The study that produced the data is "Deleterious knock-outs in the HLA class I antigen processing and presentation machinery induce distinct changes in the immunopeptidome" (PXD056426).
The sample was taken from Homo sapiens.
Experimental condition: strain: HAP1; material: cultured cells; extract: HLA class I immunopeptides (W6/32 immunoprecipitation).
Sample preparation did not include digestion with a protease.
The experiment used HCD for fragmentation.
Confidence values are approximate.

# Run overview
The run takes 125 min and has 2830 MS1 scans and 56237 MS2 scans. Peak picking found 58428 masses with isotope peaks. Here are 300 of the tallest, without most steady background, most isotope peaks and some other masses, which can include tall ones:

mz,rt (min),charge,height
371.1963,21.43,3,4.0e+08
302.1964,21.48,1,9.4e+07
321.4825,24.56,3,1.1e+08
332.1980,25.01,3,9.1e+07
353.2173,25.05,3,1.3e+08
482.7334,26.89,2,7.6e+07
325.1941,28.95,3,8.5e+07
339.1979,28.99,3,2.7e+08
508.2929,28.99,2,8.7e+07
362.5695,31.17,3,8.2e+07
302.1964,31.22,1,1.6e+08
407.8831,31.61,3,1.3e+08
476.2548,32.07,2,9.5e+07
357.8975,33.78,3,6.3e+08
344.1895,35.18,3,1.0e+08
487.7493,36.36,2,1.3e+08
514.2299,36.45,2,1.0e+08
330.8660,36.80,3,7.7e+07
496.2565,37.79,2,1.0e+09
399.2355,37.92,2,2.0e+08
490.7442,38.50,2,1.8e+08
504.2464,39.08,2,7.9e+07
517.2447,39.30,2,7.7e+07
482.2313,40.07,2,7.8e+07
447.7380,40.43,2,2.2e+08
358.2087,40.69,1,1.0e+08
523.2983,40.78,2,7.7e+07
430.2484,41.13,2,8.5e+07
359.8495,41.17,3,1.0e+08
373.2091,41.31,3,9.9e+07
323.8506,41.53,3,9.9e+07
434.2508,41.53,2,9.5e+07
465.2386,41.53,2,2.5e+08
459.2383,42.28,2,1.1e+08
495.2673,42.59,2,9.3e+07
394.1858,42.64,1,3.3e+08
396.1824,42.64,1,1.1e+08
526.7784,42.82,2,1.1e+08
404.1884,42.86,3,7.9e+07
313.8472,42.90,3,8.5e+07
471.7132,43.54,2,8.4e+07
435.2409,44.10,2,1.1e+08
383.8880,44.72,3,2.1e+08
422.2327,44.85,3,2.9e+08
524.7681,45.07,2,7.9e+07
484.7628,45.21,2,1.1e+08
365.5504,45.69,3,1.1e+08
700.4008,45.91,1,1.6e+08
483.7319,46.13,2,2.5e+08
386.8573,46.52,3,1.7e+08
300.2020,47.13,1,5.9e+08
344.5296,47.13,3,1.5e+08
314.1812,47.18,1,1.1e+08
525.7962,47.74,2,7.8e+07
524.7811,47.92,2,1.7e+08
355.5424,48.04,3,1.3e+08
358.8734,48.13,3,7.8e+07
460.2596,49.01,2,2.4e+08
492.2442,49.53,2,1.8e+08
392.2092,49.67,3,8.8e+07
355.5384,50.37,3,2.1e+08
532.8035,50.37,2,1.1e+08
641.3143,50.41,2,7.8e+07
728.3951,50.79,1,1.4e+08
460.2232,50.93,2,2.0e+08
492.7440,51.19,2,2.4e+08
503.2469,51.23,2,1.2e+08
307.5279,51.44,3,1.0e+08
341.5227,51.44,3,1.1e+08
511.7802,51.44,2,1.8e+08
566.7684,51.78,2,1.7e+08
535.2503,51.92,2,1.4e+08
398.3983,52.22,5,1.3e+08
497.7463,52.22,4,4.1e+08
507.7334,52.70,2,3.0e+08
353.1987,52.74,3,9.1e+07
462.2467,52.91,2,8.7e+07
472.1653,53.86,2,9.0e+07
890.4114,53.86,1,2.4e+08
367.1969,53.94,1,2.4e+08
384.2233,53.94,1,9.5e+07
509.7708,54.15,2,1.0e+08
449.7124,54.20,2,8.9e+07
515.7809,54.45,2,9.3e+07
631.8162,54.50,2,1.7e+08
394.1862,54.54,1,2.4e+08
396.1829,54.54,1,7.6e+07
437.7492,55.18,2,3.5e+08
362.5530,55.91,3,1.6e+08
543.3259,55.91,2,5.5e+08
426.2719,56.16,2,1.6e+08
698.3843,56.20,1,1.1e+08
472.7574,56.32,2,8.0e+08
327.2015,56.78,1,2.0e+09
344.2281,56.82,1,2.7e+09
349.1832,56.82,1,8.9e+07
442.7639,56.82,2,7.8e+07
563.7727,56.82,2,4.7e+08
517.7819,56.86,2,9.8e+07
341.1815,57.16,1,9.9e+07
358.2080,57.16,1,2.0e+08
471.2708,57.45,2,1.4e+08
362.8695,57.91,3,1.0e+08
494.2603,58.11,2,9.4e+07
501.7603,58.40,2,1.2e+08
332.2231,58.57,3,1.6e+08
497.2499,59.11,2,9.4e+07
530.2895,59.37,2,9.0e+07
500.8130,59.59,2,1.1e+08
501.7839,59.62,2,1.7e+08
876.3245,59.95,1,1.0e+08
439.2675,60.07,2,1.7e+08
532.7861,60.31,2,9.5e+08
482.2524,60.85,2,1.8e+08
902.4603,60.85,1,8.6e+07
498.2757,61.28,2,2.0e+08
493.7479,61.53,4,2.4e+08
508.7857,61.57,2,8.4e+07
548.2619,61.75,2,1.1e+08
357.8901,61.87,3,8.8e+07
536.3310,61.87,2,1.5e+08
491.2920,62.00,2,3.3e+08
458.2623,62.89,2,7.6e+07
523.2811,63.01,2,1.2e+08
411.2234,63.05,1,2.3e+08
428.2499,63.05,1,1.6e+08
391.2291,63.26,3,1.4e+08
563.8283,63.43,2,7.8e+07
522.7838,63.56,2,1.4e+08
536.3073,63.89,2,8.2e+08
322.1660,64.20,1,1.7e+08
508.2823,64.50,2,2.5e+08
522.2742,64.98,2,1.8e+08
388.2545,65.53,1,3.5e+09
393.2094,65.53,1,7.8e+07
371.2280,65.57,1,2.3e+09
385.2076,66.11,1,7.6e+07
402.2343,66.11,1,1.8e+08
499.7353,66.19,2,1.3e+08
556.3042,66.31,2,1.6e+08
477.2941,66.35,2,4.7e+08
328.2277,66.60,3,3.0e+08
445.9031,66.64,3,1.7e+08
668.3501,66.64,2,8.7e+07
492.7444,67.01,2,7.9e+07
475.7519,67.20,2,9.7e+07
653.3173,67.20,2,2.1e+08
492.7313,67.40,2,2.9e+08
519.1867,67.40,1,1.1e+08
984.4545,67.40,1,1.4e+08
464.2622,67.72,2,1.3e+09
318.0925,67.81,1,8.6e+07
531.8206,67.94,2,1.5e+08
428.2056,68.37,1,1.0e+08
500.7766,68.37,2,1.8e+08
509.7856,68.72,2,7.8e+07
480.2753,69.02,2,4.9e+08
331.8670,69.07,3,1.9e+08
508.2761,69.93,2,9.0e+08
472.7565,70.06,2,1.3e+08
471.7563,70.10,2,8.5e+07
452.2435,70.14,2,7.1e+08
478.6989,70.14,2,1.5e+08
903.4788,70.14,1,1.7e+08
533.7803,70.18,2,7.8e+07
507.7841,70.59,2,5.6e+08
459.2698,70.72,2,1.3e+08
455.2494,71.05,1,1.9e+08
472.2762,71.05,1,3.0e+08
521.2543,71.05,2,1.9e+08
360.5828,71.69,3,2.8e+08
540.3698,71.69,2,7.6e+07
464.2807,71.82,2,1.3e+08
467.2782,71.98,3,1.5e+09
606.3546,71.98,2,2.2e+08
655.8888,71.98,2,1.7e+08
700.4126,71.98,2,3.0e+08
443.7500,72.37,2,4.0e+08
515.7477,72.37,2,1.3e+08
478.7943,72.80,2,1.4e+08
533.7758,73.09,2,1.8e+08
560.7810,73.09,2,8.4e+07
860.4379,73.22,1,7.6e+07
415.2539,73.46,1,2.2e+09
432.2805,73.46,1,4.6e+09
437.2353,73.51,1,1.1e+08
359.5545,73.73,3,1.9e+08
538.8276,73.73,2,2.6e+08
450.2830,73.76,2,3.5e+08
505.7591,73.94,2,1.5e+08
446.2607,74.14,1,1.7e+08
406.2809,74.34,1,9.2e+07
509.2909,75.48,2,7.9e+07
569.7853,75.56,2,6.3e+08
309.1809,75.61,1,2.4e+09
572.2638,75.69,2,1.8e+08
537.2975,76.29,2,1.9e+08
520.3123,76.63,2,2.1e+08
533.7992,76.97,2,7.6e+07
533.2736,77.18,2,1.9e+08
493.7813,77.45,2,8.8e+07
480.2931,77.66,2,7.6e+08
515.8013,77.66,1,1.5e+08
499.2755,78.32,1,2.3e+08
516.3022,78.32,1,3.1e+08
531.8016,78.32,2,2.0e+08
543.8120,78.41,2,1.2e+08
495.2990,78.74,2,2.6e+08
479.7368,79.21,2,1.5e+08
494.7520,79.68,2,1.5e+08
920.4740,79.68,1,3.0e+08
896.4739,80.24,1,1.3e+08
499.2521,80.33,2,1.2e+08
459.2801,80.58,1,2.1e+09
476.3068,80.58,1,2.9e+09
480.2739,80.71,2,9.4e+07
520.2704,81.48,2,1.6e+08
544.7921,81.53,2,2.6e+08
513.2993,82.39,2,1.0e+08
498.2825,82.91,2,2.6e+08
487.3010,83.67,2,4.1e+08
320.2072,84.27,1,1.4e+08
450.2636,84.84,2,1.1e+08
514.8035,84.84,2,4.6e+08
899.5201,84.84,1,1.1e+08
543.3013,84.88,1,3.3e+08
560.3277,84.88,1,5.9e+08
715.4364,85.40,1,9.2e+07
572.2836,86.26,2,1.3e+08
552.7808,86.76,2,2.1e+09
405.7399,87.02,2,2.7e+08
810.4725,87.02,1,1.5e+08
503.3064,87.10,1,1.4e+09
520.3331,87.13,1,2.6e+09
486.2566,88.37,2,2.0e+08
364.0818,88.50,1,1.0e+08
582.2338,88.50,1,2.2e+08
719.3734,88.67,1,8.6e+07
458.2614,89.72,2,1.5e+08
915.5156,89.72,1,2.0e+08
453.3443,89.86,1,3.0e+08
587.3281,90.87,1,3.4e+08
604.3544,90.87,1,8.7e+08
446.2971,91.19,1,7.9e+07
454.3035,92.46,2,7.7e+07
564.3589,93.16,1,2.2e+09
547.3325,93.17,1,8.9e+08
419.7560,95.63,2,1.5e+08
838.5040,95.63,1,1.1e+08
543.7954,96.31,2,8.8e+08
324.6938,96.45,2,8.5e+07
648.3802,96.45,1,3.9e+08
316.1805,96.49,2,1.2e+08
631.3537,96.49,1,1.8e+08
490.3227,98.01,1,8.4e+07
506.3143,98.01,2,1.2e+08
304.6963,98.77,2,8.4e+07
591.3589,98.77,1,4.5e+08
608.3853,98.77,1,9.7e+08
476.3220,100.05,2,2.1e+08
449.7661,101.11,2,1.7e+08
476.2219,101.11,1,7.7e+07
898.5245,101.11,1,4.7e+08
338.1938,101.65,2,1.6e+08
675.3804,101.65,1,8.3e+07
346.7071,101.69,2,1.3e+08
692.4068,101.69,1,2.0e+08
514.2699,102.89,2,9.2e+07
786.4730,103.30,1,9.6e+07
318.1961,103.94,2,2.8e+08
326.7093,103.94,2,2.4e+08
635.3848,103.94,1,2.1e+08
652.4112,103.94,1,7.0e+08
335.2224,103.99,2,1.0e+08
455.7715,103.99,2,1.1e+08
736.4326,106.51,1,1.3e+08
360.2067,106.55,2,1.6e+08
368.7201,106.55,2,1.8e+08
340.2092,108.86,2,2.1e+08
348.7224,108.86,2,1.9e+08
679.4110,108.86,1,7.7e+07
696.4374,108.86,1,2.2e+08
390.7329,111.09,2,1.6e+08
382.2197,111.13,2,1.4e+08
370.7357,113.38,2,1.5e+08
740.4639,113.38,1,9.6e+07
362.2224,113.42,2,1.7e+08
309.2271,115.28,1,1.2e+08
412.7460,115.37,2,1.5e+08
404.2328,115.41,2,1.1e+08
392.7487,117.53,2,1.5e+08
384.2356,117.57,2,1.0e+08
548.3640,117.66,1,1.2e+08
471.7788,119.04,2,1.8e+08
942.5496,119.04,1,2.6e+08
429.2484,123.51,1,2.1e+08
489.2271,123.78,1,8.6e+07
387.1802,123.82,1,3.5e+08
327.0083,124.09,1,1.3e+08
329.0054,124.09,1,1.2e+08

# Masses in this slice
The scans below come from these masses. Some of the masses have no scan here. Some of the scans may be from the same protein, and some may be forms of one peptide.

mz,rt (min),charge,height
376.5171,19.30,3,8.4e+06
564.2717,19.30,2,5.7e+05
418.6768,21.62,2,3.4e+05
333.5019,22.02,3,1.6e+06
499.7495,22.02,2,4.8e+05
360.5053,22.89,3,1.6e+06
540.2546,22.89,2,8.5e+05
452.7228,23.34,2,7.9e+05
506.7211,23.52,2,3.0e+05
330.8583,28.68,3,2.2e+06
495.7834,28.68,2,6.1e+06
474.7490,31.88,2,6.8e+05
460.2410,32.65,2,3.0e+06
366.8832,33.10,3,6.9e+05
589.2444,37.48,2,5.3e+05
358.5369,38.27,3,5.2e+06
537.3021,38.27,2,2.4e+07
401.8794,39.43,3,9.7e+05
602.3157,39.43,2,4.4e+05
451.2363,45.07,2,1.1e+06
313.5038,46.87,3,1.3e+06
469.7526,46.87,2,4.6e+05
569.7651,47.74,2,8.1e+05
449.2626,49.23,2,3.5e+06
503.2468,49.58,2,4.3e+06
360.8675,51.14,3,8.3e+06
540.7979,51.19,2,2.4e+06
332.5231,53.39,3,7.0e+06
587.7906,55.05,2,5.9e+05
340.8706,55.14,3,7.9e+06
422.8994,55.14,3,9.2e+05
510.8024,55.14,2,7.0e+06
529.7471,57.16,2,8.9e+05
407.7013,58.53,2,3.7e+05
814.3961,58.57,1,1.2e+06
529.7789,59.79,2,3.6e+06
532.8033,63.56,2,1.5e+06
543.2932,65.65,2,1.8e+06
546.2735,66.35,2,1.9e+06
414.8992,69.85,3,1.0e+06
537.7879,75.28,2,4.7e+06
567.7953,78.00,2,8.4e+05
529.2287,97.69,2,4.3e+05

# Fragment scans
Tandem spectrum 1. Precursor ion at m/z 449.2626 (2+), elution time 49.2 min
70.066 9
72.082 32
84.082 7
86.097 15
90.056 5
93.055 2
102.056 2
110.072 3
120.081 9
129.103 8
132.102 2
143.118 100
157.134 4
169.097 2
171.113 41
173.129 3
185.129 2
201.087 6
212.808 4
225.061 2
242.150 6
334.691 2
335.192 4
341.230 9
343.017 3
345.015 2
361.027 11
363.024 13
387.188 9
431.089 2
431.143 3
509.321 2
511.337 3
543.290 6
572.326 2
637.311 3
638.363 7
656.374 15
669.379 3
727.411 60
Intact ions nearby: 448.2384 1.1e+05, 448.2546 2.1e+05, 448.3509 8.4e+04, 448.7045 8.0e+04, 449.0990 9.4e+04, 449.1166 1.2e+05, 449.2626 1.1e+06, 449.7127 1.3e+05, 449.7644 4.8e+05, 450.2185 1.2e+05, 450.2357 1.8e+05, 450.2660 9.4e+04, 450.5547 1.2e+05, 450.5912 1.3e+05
Peptide matches: {"AVALRPAEA": "high, 99%"}
Assigned peaks:
90.056: y1
387.188: y4
543.290: y5
656.374: y6
727.411: y7
171.113: b2
242.150: b3
511.337: b5
201.087: y2-H2O
638.363: y6-H2O
143.118: a2
157.134: int(AL-CO)
169.097: int(PA)
185.129: int(AL)
341.230: int(ALR)
70.066: imm P
72.082: imm V
86.097: imm L/I
102.056: imm E

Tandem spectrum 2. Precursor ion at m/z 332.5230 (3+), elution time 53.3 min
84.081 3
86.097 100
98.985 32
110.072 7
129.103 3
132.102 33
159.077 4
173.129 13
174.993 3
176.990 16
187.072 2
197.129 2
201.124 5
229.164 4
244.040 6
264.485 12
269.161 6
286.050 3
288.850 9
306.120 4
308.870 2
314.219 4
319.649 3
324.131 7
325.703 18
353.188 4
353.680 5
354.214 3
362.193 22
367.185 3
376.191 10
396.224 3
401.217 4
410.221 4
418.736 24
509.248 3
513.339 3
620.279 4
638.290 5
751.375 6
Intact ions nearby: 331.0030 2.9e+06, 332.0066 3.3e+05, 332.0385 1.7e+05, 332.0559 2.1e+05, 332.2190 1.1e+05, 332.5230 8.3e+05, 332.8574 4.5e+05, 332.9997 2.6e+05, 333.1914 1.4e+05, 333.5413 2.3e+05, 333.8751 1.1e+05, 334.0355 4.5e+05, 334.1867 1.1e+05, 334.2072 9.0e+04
Peptide matches: {"GEHGKEILL": "fairly high, 90%", "ADHVQSLLL": "very low, 10%"}
Assigned peaks (first sequence):
132.102: y1
187.072: b2
324.131: b3
509.248: b5
638.290: b6
319.649: b6++
751.375: b7
376.191: b7++
306.120: b3-H2O
620.279: b6-H2O
367.185: b7-H2O++
159.077: a2
84.081: imm K-NH3
86.097: imm L/I
110.072: imm H

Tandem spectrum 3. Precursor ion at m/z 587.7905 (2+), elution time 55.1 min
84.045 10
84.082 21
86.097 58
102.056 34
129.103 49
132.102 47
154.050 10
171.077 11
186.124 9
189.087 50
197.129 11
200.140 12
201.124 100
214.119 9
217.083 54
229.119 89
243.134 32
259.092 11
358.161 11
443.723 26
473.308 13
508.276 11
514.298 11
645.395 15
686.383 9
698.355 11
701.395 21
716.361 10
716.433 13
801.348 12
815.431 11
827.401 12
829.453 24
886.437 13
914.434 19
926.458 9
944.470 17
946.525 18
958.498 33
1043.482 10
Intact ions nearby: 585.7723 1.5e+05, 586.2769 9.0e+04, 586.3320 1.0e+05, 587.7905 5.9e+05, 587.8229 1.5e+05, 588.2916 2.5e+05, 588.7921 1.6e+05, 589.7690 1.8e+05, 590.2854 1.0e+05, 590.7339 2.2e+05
Peptide matches: {"SEEQGRNLEL": "high, 99%"}
Assigned peaks:
132.102: y1
701.395: y6
829.453: y7
958.498: y8
217.083: b2
801.348: b7
914.434: b8
1043.482: b9
243.134: y2-H2O
189.087: a2
886.437: a8
84.045: imm E-H2O
86.097: imm L/I
102.056: imm E
Probably mixed in: VEETATAKNVL/2 at m/z 587.82, with b2 229.119, b3 358.161, y4 473.308, y6 645.395, y7 716.433, b9 944.470, y9 946.525

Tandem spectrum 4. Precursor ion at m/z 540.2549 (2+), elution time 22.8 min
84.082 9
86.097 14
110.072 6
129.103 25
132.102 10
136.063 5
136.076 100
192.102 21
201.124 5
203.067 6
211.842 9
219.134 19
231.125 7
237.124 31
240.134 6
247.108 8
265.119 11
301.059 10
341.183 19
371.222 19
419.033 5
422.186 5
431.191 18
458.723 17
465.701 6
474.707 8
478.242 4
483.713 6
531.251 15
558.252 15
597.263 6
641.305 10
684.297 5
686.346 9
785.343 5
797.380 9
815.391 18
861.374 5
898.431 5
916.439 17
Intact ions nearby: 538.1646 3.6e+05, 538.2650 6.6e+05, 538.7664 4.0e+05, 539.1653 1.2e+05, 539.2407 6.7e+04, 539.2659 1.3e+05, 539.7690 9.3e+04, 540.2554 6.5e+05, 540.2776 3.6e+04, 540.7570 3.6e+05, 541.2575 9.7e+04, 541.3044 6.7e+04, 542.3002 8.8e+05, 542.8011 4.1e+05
Peptide matches: {"YTEKHSDSL": "high, 99%"}
Assigned peaks:
132.102: y1
219.134: y2
558.252: y5
686.346: y6
815.391: y7
916.439: y8
458.723: y8++
265.119: b2
861.374: b7
431.191: b7++
474.707: b8++
201.124: y2-H2O
797.380: y7-H2O
898.431: y8-H2O
247.108: b2-H2O
641.305: b5-H2O
422.186: b7-H2O++
465.701: b8-H2O++
237.124: a2
531.251: precursor-H2O++
203.067: int(SD)
84.082: imm K-NH3
86.097: imm L/I
110.072: imm H
136.076: imm Y

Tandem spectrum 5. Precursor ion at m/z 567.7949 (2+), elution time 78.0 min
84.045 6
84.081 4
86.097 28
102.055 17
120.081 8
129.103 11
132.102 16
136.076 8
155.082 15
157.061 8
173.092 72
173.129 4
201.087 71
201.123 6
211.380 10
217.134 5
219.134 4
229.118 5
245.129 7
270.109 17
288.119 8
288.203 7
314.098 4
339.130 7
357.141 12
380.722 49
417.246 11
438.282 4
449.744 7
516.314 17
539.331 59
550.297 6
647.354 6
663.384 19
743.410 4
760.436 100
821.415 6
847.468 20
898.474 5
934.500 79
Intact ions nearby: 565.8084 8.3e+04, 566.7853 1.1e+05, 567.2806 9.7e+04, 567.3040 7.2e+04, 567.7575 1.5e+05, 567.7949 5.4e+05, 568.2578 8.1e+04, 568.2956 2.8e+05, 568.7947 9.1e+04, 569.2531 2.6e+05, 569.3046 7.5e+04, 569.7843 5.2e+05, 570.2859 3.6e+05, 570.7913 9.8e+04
Peptide matches: {"AESSPFVERL": "high, 99%"}
Assigned peaks:
132.102: y1
288.203: y2
417.246: y3
516.314: y4
663.384: y5
760.436: y6
380.722: y6++
847.468: y7
934.500: y8
201.087: b2
288.119: b3
743.410: y6-NH3
270.109: b3-H2O
357.141: b4-H2O
173.092: a2
201.123: int(VE-CO)
217.134: int(PF-CO)
229.118: int(VE)
245.129: int(PF)
84.045: imm E-H2O
86.097: imm L/I
102.055: imm E
120.081: imm F

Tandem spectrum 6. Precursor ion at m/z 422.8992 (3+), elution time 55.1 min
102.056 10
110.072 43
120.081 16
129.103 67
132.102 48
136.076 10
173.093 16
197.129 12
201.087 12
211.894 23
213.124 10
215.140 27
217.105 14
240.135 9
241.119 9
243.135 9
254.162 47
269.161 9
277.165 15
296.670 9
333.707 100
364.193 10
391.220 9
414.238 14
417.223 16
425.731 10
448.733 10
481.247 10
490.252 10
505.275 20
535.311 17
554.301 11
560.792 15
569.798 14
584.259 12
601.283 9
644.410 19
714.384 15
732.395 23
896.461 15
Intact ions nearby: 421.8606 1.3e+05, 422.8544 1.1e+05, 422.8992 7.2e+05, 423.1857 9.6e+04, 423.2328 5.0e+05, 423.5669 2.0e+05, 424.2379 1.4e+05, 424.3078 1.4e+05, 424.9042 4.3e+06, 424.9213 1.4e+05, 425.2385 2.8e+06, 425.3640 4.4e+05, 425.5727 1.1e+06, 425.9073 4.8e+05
Peptide matches: {"KELDDLRQHL": "high, 99%"}
Assigned peaks:
132.102: y1
269.161: y2
277.165: y4++
333.707: y5++
391.220: y6++
896.461: y7
448.733: y7++
505.275: y8++
569.798: y9++
601.283: b5
535.311: y4-H2O
560.792: y9-H2O++
240.135: b2-H2O
241.119: b2-NH3
584.259: b5-NH3
417.223: precursor-NH3+++
215.140: int(EL-CO)
243.135: int(EL)
102.056: imm E
110.072: imm H

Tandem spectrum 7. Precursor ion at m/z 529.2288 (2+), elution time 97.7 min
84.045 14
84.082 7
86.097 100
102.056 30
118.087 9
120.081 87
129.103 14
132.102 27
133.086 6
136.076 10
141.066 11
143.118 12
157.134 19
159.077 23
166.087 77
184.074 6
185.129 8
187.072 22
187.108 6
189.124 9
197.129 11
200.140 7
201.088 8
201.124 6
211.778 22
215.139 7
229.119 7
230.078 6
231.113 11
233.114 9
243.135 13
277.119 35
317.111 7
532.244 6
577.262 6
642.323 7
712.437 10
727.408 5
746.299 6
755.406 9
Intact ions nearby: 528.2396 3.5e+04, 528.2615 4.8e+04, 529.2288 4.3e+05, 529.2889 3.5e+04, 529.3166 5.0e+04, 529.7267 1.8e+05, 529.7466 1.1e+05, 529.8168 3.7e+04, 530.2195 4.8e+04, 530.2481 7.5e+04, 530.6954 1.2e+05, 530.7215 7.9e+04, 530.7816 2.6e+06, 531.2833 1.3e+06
Peptide matches: {"GEFSDNIEF": "fairly high, 85%"}
Assigned peaks:
166.087: y1
187.072: b2
277.119: y2-H2O
746.299: b7-NH3
159.077: a2
215.139: int(IE-CO)
230.078: int(DN)
243.135: int(IE)
317.111: int(SDN)
84.045: imm E-H2O
86.097: imm L/I
102.056: imm E
120.081: imm F

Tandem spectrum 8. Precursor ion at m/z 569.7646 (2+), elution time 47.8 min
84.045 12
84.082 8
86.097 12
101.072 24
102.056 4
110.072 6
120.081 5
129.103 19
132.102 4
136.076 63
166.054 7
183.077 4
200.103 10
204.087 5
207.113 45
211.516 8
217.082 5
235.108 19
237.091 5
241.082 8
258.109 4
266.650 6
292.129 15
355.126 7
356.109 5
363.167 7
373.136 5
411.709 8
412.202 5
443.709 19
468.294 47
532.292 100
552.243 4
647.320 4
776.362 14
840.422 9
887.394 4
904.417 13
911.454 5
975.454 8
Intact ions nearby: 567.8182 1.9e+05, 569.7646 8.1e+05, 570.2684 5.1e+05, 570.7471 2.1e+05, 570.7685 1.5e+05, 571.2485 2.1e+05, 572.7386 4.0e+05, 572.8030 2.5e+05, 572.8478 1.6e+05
Peptide matches: {"YAQEDPRM[+15.9949]L": "high, 99%"}
Assigned peaks:
132.102: y1
532.292: y4
266.650: y4++
647.320: y5
776.362: y6
904.417: y7
975.454: y8
235.108: b2
363.167: b3
468.294: y4-CH4SO
840.422: y7-CH4SO
887.394: y7-NH3
443.709: y7-H2O++
911.454: y8-CH4SO
207.113: a2
200.103: int(AQ)
258.109: int(QE)
355.126: int(QED-H2O)
373.136: int(QED)
84.045: imm E-H2O
86.097: imm L/I
101.072: imm Q
102.056: imm E
136.076: imm Y

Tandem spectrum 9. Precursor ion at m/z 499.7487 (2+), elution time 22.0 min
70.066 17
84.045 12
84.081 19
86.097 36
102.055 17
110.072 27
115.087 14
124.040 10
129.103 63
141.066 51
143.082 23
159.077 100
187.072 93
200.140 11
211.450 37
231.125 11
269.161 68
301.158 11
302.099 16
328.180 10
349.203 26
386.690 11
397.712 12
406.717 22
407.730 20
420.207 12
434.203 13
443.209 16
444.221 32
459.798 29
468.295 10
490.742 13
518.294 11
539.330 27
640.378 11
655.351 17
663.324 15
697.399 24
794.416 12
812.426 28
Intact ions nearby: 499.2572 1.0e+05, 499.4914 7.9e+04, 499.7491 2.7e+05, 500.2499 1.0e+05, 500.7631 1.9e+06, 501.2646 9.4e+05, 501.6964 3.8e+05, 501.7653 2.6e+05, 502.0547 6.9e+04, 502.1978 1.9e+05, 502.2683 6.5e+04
Peptide matches: {"GEDGTAAKHL": "high, 99%"}
Assigned peaks:
269.161: y2
468.295: y4
539.330: y5
640.378: y6
697.399: y7
349.203: y7++
812.426: y8
406.717: y8++
187.072: b2
302.099: b3
434.203: b9++
794.416: y8-H2O
397.712: y8-H2O++
159.077: a2
490.742: precursor-H2O++
115.087: int(AA-CO)
143.082: int(AA)
200.140: int(AK)
84.045: imm E-H2O
84.081: imm K-NH3
86.097: imm L/I
102.055: imm E
110.072: imm H

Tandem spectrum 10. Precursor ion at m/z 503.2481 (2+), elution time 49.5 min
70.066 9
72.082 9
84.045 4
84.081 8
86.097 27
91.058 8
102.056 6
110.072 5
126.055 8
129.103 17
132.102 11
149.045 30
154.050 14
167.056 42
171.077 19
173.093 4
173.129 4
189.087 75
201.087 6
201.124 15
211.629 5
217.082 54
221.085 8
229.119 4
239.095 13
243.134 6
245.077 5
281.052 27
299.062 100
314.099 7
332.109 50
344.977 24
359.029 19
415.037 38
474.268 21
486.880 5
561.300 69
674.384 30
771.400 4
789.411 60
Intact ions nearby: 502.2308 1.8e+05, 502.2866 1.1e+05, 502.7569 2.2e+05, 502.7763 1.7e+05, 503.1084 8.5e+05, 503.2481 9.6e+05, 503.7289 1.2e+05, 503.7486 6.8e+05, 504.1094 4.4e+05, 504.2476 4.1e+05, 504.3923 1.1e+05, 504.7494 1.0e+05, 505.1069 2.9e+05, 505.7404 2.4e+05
Peptide matches: {"SEDLSGREL": "high, 99%"}
Assigned peaks:
132.102: y1
474.268: y4
561.300: y5
674.384: y6
789.411: y7
217.082: b2
332.109: b3
243.134: y2-H2O
771.400: y7-H2O
314.099: b3-H2O
189.087: a2
173.129: int(LS-CO)
201.124: int(LS)
229.119: int(DL)
245.077: int(ED)
84.045: imm E-H2O
86.097: imm L/I
102.056: imm E

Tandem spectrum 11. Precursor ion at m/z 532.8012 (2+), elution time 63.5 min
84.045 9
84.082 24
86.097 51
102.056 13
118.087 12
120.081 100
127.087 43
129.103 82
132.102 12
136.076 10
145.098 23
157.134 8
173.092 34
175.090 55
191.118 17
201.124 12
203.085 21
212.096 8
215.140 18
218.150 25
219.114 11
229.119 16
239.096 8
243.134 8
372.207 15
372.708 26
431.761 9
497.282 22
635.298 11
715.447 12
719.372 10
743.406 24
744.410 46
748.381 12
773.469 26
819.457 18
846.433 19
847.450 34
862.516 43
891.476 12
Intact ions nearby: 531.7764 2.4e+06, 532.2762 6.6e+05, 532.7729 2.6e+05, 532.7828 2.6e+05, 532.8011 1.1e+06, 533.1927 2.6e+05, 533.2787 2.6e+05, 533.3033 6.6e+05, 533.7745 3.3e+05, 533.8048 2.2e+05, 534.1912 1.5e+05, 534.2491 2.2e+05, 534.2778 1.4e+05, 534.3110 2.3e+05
Peptide matches: {"AMFERIVKA": "high, 99%"}
Assigned peaks:
218.150: y2
715.447: y6
862.516: y7
431.761: y7++
497.282: y8++
203.085: b2
635.298: b5
748.381: b6
847.450: b7
201.124: y2-NH3
175.090: a2
819.457: a7
84.045: imm E-H2O
84.082: imm K-NH3
86.097: imm L/I
102.056: imm E
120.081: imm F

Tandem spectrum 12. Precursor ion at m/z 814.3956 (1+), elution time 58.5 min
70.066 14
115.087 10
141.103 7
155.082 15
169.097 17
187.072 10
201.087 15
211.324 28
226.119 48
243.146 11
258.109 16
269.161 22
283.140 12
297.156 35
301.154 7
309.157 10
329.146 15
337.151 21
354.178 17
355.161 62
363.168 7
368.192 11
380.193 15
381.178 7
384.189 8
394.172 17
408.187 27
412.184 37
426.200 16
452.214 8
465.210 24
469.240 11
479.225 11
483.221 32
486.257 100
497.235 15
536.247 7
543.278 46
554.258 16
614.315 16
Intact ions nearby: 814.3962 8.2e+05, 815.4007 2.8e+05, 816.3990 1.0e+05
Peptide matches: {"AEAGPAGEL": "high, 99%"}
Assigned peaks:
486.257: y5
543.278: y6
614.315: y7
201.087: b2
329.146: b4
426.200: b5
497.235: b6
554.258: b7
408.187: b5-H2O
479.225: b6-H2O
536.247: b7-H2O
469.240: a6
226.119: int(AGP)
258.109: int(EAG)
283.140: int(GPAG)
297.156: int(AGPA)
355.161: int(EAGP)
70.066: imm P

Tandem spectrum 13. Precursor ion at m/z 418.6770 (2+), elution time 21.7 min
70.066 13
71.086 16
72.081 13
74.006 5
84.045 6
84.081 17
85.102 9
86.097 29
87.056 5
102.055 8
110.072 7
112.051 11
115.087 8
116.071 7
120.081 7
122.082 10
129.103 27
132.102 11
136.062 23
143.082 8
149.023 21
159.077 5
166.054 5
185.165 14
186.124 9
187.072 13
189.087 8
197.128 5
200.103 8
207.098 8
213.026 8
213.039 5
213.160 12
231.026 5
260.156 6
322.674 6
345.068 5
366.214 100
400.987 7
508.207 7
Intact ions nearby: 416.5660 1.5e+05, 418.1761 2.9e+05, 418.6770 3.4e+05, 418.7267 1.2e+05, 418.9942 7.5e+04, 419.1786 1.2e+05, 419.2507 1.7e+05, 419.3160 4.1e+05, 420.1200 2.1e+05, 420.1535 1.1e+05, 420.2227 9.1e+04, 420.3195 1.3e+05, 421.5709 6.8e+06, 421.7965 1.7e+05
Peptide matches: no reliable match

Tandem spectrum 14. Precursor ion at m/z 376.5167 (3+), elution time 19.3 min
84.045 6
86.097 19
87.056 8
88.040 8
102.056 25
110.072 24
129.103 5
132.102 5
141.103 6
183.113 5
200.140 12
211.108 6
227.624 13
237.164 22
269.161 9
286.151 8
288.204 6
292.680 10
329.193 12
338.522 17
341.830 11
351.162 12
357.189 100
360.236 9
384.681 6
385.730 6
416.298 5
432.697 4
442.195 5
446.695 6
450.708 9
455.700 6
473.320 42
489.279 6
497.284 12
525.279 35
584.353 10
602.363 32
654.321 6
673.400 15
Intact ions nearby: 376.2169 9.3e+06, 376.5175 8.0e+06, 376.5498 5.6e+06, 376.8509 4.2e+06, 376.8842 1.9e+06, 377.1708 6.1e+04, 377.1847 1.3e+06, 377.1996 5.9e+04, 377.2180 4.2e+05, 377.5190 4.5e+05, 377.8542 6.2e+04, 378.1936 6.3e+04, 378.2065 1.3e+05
Peptide matches: {"NLNEHNHHL": "fairly high, 90%"}
Assigned peaks:
132.102: y1
269.161: y2
450.708: y7++
384.681: y6-H2O++
442.195: y7-NH3++
211.108: b2-NH3
87.056: a1
200.140: a2
84.045: imm E-H2O
86.097: imm L/I
102.056: imm E
110.072: imm H
Probably mixed in: REAPAEGKRL/3 at m/z 376.22, with b2 286.151, y2 288.204, b3 357.189, y3 416.298, y4 473.320, b5 525.279, y5 602.363, b6 654.321, y6 673.400

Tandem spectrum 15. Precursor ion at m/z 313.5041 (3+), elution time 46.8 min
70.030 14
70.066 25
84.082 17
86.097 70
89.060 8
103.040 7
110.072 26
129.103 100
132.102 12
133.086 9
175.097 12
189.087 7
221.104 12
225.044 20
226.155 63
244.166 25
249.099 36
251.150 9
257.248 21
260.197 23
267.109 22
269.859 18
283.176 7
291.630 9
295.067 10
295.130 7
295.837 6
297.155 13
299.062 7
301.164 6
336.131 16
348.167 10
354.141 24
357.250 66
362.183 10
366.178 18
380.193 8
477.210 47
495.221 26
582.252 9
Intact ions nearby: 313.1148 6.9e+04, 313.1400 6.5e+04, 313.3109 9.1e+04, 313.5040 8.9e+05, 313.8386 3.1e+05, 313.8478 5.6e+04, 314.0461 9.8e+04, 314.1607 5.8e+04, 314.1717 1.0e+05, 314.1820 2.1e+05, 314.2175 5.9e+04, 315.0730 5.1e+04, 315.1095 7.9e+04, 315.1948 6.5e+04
Peptide matches: {"SEHLDPKL": "high, 99%"}
Assigned peaks:
132.102: y1
260.197: y2
357.250: y3
354.141: b3
582.252: b5
291.630: b5++
336.131: b3-H2O
189.087: a2
362.183: int(EHL-H2O)
366.178: int(HLD)
380.193: int(EHL)
495.221: int(EHLD)
70.066: imm P
84.082: imm K-NH3
86.097: imm L/I
110.072: imm H

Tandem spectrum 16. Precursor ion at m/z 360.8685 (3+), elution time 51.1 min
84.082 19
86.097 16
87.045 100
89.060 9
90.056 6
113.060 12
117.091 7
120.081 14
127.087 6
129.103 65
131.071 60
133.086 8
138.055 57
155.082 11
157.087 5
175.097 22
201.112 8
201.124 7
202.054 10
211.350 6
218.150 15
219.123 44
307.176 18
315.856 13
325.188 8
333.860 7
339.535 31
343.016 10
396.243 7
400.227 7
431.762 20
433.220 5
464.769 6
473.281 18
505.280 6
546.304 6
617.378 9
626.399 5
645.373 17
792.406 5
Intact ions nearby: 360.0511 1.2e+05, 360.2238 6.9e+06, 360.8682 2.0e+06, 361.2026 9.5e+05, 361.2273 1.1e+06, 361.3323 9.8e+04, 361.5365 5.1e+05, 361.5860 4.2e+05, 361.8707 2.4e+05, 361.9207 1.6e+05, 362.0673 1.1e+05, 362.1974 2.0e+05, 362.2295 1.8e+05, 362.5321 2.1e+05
Compared with scan 11, the neutral mass is about 16.00 Da heavier. The peaks in common include that scan's y2 and y7++. Moved by the same mass, divided by the ion's charge: scan 11's y8++ to 505.280.
Peptide matches: {"AM[+15.9949]FERIVKA": "fairly high, 90%"}
Assigned peaks:
90.056: y1
218.150: y2
431.762: y7++
505.280: y8++
201.124: y2-NH3
473.281: y8-CH4SO++
155.082: b2-CH4SO
339.535: precursor-CH4SO+++
84.082: imm K-NH3
86.097: imm L/I
120.081: imm F

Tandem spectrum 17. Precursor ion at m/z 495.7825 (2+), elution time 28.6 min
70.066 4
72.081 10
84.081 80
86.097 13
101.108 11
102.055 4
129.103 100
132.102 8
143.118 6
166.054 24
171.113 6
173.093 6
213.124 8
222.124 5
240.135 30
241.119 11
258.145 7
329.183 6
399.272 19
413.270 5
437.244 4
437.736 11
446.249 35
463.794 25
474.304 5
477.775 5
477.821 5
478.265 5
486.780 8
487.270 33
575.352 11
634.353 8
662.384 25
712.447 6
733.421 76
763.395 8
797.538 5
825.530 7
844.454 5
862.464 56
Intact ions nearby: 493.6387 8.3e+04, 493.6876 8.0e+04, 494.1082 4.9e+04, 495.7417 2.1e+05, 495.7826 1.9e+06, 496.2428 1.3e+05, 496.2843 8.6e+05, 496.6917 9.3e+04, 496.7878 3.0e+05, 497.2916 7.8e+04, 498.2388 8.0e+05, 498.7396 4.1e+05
Peptide matches: {"KEASTTVRV": "high, 99%"}
Assigned peaks:
474.304: y4
575.352: y5
662.384: y6
733.421: y7
862.464: y8
258.145: b2
329.183: b3
437.244: b8++
844.454: y8-H2O
240.135: b2-H2O
241.119: b2-NH3
101.108: a1
486.780: precursor-H2O++
487.270: precursor-NH3++
72.081: imm V
84.081: imm K-NH3
102.055: imm E

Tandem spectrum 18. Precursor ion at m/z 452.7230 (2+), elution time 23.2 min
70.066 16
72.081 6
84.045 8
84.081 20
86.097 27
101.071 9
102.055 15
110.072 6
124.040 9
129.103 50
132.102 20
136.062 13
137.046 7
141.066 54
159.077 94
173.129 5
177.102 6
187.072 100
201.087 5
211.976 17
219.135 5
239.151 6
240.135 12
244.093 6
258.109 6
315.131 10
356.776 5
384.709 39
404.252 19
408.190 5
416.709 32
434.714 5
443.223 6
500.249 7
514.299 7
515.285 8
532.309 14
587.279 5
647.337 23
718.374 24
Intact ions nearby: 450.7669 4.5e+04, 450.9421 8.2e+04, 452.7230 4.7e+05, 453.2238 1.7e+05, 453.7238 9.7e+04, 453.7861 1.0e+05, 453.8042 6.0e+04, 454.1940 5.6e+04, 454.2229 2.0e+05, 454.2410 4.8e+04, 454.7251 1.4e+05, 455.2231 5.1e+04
Peptide matches: {"GEADQKGSL": "high, 99%"}
Assigned peaks:
132.102: y1
219.135: y2
404.252: y4
532.309: y5
647.337: y6
718.374: y7
187.072: b2
258.109: b3
514.299: y5-H2O
515.285: y5-NH3
159.077: a2
201.087: int(EA)
244.093: int(DQ)
315.131: int(ADQ)
443.223: int(ADQK)
84.045: imm E-H2O
84.081: imm K-NH3
86.097: imm L/I
101.071: imm Q
102.055: imm E

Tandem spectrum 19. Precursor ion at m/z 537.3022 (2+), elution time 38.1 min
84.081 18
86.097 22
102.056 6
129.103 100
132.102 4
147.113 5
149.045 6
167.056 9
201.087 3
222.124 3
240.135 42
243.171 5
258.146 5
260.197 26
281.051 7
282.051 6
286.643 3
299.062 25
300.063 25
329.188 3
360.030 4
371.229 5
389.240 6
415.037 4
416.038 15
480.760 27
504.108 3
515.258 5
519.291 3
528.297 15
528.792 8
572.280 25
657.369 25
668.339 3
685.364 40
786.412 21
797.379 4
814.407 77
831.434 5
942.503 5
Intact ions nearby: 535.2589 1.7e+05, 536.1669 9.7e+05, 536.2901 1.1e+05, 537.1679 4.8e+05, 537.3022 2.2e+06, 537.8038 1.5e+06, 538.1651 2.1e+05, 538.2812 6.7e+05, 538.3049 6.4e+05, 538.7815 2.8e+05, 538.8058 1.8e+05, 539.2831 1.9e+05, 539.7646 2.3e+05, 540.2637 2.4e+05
Peptide matches: {"RETQGIEKL": "high, 99%"}
Assigned peaks:
132.102: y1
260.197: y2
389.240: y3
515.258: b4
572.280: b5
286.643: b5++
685.364: b6
814.407: b7
942.503: b8
243.171: y2-NH3
371.229: y3-H2O
668.339: b6-NH3
797.379: b7-NH3
657.369: a6
786.412: a7
528.297: precursor-H2O++
528.792: precursor-NH3++
240.135: int(EK-H2O)
258.146: int(EK)
84.081: imm K-NH3
86.097: imm L/I
102.056: imm E

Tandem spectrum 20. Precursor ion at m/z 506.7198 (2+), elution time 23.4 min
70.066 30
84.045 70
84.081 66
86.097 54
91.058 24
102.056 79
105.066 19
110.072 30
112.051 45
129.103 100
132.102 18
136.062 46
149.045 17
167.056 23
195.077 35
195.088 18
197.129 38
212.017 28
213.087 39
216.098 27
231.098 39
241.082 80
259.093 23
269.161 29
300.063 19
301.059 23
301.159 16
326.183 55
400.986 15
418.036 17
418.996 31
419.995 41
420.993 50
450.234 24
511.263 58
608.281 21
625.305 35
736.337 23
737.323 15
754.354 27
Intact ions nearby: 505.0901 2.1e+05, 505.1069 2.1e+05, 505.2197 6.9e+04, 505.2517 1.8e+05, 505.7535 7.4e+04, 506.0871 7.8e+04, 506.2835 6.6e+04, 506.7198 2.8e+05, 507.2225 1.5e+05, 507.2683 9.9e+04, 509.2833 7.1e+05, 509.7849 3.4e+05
Peptide matches: {"EEENGQGHL": "high, 99%"}
Assigned peaks:
132.102: y1
269.161: y2
326.183: y3
511.263: y5
625.305: y6
754.354: y7
259.093: b2
608.281: y6-NH3
736.337: y7-H2O
737.323: y7-NH3
241.082: b2-H2O
102.056: a1
231.098: a2
195.088: int(GH)
84.045: imm E-H2O
86.097: imm L/I
110.072: imm H

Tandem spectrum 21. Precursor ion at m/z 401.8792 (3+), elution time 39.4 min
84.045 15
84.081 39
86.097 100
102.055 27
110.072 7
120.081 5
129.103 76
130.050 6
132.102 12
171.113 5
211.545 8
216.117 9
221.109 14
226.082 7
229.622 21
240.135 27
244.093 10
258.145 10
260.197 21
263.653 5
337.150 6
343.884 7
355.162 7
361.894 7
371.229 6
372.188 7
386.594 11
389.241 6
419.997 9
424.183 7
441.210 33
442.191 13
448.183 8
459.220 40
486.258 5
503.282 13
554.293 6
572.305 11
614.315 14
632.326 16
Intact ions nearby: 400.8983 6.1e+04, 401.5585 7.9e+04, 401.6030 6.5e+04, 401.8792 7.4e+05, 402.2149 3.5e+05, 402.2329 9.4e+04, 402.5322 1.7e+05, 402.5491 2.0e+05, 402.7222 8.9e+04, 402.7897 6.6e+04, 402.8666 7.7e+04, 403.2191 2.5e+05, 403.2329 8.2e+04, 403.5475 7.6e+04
Peptide matches: {"KENSLENEKL": "high, 99%"}
Assigned peaks:
132.102: y1
260.197: y2
389.241: y3
503.282: y4
632.326: y5
258.145: b2
372.188: b3
459.220: b4
572.305: b5
371.229: y3-H2O
486.258: y4-NH3
614.315: y5-H2O
240.135: b2-H2O
355.162: b3-NH3
441.210: b4-H2O
442.191: b4-NH3
221.109: b4-H2O++
554.293: b5-H2O
226.082: int(EN-H2O)
244.093: int(EN)
84.045: imm E-H2O
84.081: imm K-NH3
86.097: imm L/I
102.055: imm E

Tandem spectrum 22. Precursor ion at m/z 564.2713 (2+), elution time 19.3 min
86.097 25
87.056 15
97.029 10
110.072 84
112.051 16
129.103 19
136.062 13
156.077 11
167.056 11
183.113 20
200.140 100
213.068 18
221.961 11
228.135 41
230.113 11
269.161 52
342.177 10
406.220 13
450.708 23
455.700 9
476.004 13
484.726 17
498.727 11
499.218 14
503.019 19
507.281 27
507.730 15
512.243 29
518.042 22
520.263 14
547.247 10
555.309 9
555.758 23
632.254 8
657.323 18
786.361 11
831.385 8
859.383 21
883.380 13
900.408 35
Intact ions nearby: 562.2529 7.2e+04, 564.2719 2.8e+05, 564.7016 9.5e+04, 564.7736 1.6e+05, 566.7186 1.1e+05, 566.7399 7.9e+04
Peptide matches: {"NLNEHNHHL": "high, 99%"}
Assigned peaks:
269.161: y2
406.220: y3
520.263: y4
657.323: y5
786.361: y6
900.408: y7
450.708: y7++
228.135: b2
342.177: b3
859.383: b7
498.727: b8++
883.380: y7-NH3
87.056: a1
200.140: a2
831.385: a7
555.758: precursor-NH3++
86.097: imm L/I
110.072: imm H

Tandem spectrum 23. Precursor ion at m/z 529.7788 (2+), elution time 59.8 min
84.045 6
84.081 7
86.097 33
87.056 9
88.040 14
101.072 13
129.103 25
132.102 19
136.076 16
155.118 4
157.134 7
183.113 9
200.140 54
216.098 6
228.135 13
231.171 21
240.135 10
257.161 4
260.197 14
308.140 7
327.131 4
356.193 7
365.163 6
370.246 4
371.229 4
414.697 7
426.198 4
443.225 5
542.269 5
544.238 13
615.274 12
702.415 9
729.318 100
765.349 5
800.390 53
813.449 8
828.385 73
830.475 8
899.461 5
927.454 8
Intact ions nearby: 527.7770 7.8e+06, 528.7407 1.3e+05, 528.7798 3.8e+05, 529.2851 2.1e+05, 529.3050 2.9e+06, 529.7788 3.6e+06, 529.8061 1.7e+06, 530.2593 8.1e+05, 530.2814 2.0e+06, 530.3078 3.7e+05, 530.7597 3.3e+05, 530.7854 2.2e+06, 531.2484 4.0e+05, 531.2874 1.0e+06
Peptide matches: {"REEEANVVL": "high, 99%"}
Assigned peaks:
132.102: y1
231.171: y2
544.238: b4
615.274: b5
308.140: b5++
729.318: b6
365.163: b6++
828.385: b7
414.697: b7++
927.454: b8
800.390: a7
899.461: a8
84.045: imm E-H2O
86.097: imm L/I
87.056: imm N

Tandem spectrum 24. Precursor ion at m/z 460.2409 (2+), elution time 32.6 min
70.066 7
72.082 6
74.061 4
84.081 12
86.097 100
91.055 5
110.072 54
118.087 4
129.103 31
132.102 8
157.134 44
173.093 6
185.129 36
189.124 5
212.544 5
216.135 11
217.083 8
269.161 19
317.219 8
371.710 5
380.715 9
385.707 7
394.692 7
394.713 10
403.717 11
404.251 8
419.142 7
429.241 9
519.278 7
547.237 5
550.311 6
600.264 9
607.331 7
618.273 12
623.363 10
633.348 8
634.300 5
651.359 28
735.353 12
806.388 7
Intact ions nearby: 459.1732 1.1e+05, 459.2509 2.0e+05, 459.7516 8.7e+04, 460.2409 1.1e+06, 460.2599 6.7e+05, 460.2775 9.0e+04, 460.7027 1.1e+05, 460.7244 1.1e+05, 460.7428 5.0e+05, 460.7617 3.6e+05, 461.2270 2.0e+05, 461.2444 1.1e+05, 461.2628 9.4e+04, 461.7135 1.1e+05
Peptide matches: {"IATDDSKAV": "high, 99%"}
Assigned peaks:
118.087: y1
189.124: y2
317.219: y3
404.251: y4
519.278: y5
634.300: y6
735.353: y7
806.388: y8
185.129: b2
394.692: y8-H2O++
157.134: a2
173.093: int(AT)
216.135: int(SK)
217.083: int(TD)
419.142: int(TDDS)
72.082: imm V
74.061: imm T
84.081: imm K-NH3
86.097: imm L/I

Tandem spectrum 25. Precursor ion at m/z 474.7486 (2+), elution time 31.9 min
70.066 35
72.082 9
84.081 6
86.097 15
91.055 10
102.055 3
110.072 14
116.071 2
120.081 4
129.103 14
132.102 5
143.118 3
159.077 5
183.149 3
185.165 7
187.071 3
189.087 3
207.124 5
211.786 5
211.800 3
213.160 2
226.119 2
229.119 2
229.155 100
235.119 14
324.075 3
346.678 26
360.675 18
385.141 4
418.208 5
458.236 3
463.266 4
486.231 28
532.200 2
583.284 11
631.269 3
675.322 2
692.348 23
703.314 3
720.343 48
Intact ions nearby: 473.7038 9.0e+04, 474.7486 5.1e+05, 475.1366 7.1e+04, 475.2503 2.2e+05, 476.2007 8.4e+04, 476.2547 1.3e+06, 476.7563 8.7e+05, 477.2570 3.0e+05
Peptide matches: {"REAEPHPL": "high, 98%"}
Assigned peaks:
132.102: y1
229.155: y2
463.266: y4
486.231: b4
583.284: b5
720.343: b6
360.675: b6++
703.314: b6-NH3
458.236: a4
692.348: a6
207.124: int(PH-CO)
235.119: int(PH)
70.066: imm P
86.097: imm L/I
102.055: imm E
110.072: imm H

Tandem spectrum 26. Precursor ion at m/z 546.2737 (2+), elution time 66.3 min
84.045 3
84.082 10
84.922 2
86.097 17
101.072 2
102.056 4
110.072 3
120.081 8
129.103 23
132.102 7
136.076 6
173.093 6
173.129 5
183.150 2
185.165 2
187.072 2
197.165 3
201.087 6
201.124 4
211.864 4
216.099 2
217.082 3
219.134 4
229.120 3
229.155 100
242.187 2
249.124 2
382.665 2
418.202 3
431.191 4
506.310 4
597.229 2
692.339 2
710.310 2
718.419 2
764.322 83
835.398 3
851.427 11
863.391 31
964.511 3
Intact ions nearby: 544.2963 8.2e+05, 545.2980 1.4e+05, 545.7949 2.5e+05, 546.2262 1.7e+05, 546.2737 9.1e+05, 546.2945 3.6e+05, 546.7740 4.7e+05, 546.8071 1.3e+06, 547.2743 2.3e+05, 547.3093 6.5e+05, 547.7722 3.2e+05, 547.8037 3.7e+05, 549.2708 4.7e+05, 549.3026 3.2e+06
Peptide matches: {"FERESDVPL": "fairly high, 90%"}
Assigned peaks:
132.102: y1
229.155: y2
764.322: b6
382.665: b6++
863.391: b7
249.124: a2
835.398: a7
217.082: int(ES)
84.045: imm E-H2O
86.097: imm L/I
102.056: imm E
120.081: imm F

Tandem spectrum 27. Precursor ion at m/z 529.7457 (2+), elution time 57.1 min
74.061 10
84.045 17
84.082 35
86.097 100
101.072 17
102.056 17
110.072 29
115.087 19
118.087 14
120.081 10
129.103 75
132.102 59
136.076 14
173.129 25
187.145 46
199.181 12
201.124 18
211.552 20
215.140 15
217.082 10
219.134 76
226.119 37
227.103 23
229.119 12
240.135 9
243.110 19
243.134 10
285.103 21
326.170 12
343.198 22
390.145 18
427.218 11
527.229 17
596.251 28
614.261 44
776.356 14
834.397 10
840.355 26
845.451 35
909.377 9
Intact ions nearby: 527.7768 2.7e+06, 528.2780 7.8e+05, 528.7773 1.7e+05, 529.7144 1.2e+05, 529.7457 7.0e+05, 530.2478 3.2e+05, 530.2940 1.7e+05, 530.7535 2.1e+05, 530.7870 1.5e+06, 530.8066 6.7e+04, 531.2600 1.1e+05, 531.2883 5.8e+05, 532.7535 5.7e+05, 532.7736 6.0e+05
Peptide matches: {"HM[+15.9949]LESPESL": "high, 99%"}
Assigned peaks:
132.102: y1
219.134: y2
285.103: b2
527.229: b4
614.261: b5
840.355: b7
201.124: y2-H2O
427.218: y4-H2O
596.251: b5-H2O
776.356: b7-CH4SO
909.377: b8-H2O
215.140: int(LE-CO)
217.082: int(ES)
227.103: int(PE)
243.134: int(LE)
84.045: imm E-H2O
86.097: imm L/I
102.056: imm E
110.072: imm H

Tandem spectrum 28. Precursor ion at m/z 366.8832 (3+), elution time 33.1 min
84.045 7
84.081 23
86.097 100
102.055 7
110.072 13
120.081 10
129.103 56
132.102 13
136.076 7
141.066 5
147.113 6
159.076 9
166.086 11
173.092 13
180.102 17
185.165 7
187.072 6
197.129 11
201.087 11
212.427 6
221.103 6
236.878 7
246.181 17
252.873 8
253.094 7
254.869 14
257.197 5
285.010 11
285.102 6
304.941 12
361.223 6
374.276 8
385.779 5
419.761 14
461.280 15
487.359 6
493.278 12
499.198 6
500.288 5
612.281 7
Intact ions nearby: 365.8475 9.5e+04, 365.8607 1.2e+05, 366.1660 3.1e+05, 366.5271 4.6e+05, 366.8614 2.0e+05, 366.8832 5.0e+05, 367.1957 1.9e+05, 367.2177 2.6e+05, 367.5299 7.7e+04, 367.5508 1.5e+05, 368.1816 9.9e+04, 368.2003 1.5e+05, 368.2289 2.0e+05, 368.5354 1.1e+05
Peptide matches: {"IM[+15.9949]HDVIKKV": "high, 99%"}
Assigned peaks:
246.181: y2
374.276: y3
487.359: y4
419.761: y7++
493.278: y8++
612.281: b5
461.280: y8-CH4SO++
197.129: b2-CH4SO
499.198: int(M[+15.9949]HDV)
84.081: imm K-NH3
86.097: imm L/I
110.072: imm H

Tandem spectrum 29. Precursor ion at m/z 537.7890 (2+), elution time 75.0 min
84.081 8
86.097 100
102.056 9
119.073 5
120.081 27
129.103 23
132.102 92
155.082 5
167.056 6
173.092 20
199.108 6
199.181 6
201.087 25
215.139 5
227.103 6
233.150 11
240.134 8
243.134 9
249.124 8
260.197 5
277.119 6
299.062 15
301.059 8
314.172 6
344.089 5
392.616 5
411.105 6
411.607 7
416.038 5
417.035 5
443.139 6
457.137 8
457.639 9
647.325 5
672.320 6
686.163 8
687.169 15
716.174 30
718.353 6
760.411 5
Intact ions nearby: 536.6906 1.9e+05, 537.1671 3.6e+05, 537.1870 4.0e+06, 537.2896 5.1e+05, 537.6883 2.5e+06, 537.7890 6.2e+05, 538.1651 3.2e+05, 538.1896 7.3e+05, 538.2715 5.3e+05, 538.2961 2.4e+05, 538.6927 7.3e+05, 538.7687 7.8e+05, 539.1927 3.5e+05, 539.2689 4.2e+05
Peptide matches: {"KEADLDVATI": "medium, 80%"}
Assigned peaks:
132.102: y1
233.150: y2
672.320: b6
215.139: y2-H2O
240.134: b2-H2O
155.082: int(AT-H2O)
173.092: int(AT)
201.087: int(EA)
84.081: imm K-NH3
86.097: imm L/I
102.056: imm E

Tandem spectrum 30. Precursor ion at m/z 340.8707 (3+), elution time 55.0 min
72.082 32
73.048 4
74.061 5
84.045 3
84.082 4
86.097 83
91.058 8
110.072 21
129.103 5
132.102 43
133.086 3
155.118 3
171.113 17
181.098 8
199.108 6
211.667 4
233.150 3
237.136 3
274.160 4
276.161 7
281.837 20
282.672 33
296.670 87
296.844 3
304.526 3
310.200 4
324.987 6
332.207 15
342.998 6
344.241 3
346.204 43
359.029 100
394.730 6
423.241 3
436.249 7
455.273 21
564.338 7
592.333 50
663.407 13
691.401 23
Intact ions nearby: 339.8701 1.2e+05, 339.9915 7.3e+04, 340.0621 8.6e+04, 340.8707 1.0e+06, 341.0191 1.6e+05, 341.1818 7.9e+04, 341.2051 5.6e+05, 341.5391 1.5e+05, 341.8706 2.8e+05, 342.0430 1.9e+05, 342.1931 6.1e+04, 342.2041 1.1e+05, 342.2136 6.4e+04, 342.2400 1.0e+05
Peptide matches: {"RLGQHVPTL": "high, 99%"}
Assigned peaks:
132.102: y1
233.150: y2
455.273: b4
592.333: b5
296.670: b5++
691.401: b6
346.204: b6++
394.730: b7++
436.249: b8-H2O++
564.338: a5
663.407: a6
171.113: int(LG)
181.098: int(PT-H2O)
199.108: int(PT)
237.136: int(HV)
72.082: imm V
74.061: imm T
84.045: imm Q-NH3
86.097: imm L/I
110.072: imm H

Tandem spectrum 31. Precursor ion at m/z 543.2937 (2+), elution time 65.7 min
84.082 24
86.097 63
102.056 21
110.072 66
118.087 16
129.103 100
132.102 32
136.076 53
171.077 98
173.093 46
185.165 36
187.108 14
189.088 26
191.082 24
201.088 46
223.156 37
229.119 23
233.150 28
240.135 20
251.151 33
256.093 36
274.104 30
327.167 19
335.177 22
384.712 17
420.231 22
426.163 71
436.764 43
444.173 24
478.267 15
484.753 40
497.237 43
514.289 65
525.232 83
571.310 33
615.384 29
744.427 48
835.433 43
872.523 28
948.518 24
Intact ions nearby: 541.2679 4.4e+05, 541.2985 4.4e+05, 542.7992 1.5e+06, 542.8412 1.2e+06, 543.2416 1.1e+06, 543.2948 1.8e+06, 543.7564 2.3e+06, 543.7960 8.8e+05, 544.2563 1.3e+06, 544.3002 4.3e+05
Peptide matches: {"HLFRDVAEV": "high, 99%"}
Assigned peaks:
118.087: y1
835.433: y7
948.518: y8
251.151: b2
335.177: b5++
384.712: b6++
420.231: b7++
484.753: b8++
229.119: y2-H2O
223.156: a2
86.097: imm L/I
102.056: imm E
110.072: imm H

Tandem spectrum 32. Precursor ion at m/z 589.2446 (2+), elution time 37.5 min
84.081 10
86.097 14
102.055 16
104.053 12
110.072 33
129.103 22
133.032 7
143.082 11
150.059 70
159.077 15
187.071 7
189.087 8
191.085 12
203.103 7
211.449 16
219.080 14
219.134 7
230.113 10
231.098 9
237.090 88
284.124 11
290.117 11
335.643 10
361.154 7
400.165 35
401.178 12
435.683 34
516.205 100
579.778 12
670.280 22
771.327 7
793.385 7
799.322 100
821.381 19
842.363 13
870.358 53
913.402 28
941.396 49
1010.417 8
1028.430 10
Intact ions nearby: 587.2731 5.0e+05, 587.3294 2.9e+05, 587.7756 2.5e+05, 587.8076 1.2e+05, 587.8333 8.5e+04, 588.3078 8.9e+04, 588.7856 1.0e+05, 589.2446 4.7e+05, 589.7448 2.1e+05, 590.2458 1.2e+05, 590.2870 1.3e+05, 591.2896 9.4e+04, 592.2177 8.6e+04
Peptide matches: {"REDDPGEAASM": "high, 99%"}
Assigned peaks:
150.059: y1
237.090: y2
401.178: b3
516.205: b4
670.280: b6
335.643: b6++
799.322: b7
400.165: b7++
870.358: b8
435.683: b8++
941.396: b9
1028.430: b10
219.080: y2-H2O
290.117: y3-H2O
361.154: y4-H2O
1010.417: b10-H2O
771.327: a7
842.363: a8
913.402: a9
143.082: int(AA)
159.077: int(AS)
187.071: int(GE)
230.113: int(AAS)
284.124: int(PGE)
102.055: imm E
104.053: imm M

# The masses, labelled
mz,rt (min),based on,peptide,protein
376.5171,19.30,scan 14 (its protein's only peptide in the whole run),NLNEHNHHL,CTBP2 (rests on one peptide)
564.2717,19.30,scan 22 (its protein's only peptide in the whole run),NLNEHNHHL,CTBP2 (rests on one peptide)
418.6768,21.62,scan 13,unknown,-
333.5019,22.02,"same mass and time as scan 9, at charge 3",GEDGTAAKHL,MDN1
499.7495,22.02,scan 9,GEDGTAAKHL,MDN1
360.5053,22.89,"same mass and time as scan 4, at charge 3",YTEKHSDSL,SDC2
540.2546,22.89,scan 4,YTEKHSDSL,SDC2
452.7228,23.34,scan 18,GEADQKGSL,AARS1
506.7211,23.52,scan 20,EEENGQGHL,PHAX
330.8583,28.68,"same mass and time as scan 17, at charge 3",KEASTTVRV,NOMO1 (or a close relative)
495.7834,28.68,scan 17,KEASTTVRV,NOMO1 (or a close relative)
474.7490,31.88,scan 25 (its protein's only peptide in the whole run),REAEPHPL,PRMT7 (rests on one peptide)
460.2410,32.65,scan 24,IATDDSKAV,ODC1
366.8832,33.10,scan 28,IM[+15.9949]HDVIKKV,STXBP1
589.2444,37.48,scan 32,REDDPGEAASM,NUP107
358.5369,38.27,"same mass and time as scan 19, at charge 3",RETQGIEKL,CTNND1
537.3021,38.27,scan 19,RETQGIEKL,CTNND1
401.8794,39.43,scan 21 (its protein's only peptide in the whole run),KENSLENEKL,GLMN (rests on one peptide)
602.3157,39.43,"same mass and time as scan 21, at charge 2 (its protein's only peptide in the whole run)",KENSLENEKL,GLMN (rests on one peptide)
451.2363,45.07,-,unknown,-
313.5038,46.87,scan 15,SEHLDPKL,LRWD1
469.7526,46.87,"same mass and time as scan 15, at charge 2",SEHLDPKL,LRWD1
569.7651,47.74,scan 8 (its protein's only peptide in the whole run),YAQEDPRM[+15.9949]L,RPS6KC1 (rests on one peptide)
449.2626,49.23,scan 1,AVALRPAEA,MYDGF
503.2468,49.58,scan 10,SEDLSGREL,TTK
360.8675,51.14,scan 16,AM[+15.9949]FERIVKA,PRKAR2A
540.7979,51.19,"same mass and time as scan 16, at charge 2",AM[+15.9949]FERIVKA,PRKAR2A
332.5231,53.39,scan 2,GEHGKEILL,AKAP9
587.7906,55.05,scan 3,SEEQGRNLEL,AKAP9
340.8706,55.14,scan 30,RLGQHVPTL,SAR1A (or a close relative)
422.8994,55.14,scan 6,KELDDLRQHL,CEP72
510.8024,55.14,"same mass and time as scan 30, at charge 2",RLGQHVPTL,SAR1A (or a close relative)
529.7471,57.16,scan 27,HM[+15.9949]LESPESL,PABPC1 (or a close relative)
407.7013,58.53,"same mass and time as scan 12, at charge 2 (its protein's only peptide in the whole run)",AEAGPAGEL,FAM83H (rests on one peptide)
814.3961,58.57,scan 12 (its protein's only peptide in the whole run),AEAGPAGEL,FAM83H (rests on one peptide)
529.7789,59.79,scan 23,REEEANVVL,AGRN
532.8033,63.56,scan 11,AMFERIVKA,PRKAR2A
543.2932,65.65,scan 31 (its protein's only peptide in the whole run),HLFRDVAEV,MUTYH (rests on one peptide)
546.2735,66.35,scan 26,FERESDVPL,MYDGF
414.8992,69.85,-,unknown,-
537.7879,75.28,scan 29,KEADLDVATI (uncertain),"NUP107, if the peptide is right"
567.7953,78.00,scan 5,AESSPFVERL,HSP90B1
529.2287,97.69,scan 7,GEFSDNIEF,NUP107

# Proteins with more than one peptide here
- Scans 1 and 26: 2 peptides of Myeloid-derived growth factor (MYDGF, Q969H8). These scans cover residues 23-31 and 128-136 of its 173 residues.
- Scans 2 and 3: 2 peptides of A-kinase anchor protein 9 (AKAP9, Q99996). These scans cover residues 1522-1530 and 3289-3298 of its 3907 residues.
- Scans 7 and 32: 2 peptides of Nuclear pore complex protein Nup107 (NUP107, P57740). These scans cover residues 142-152 and 282-290 of its 925 residues. Scan 29 may belong here too.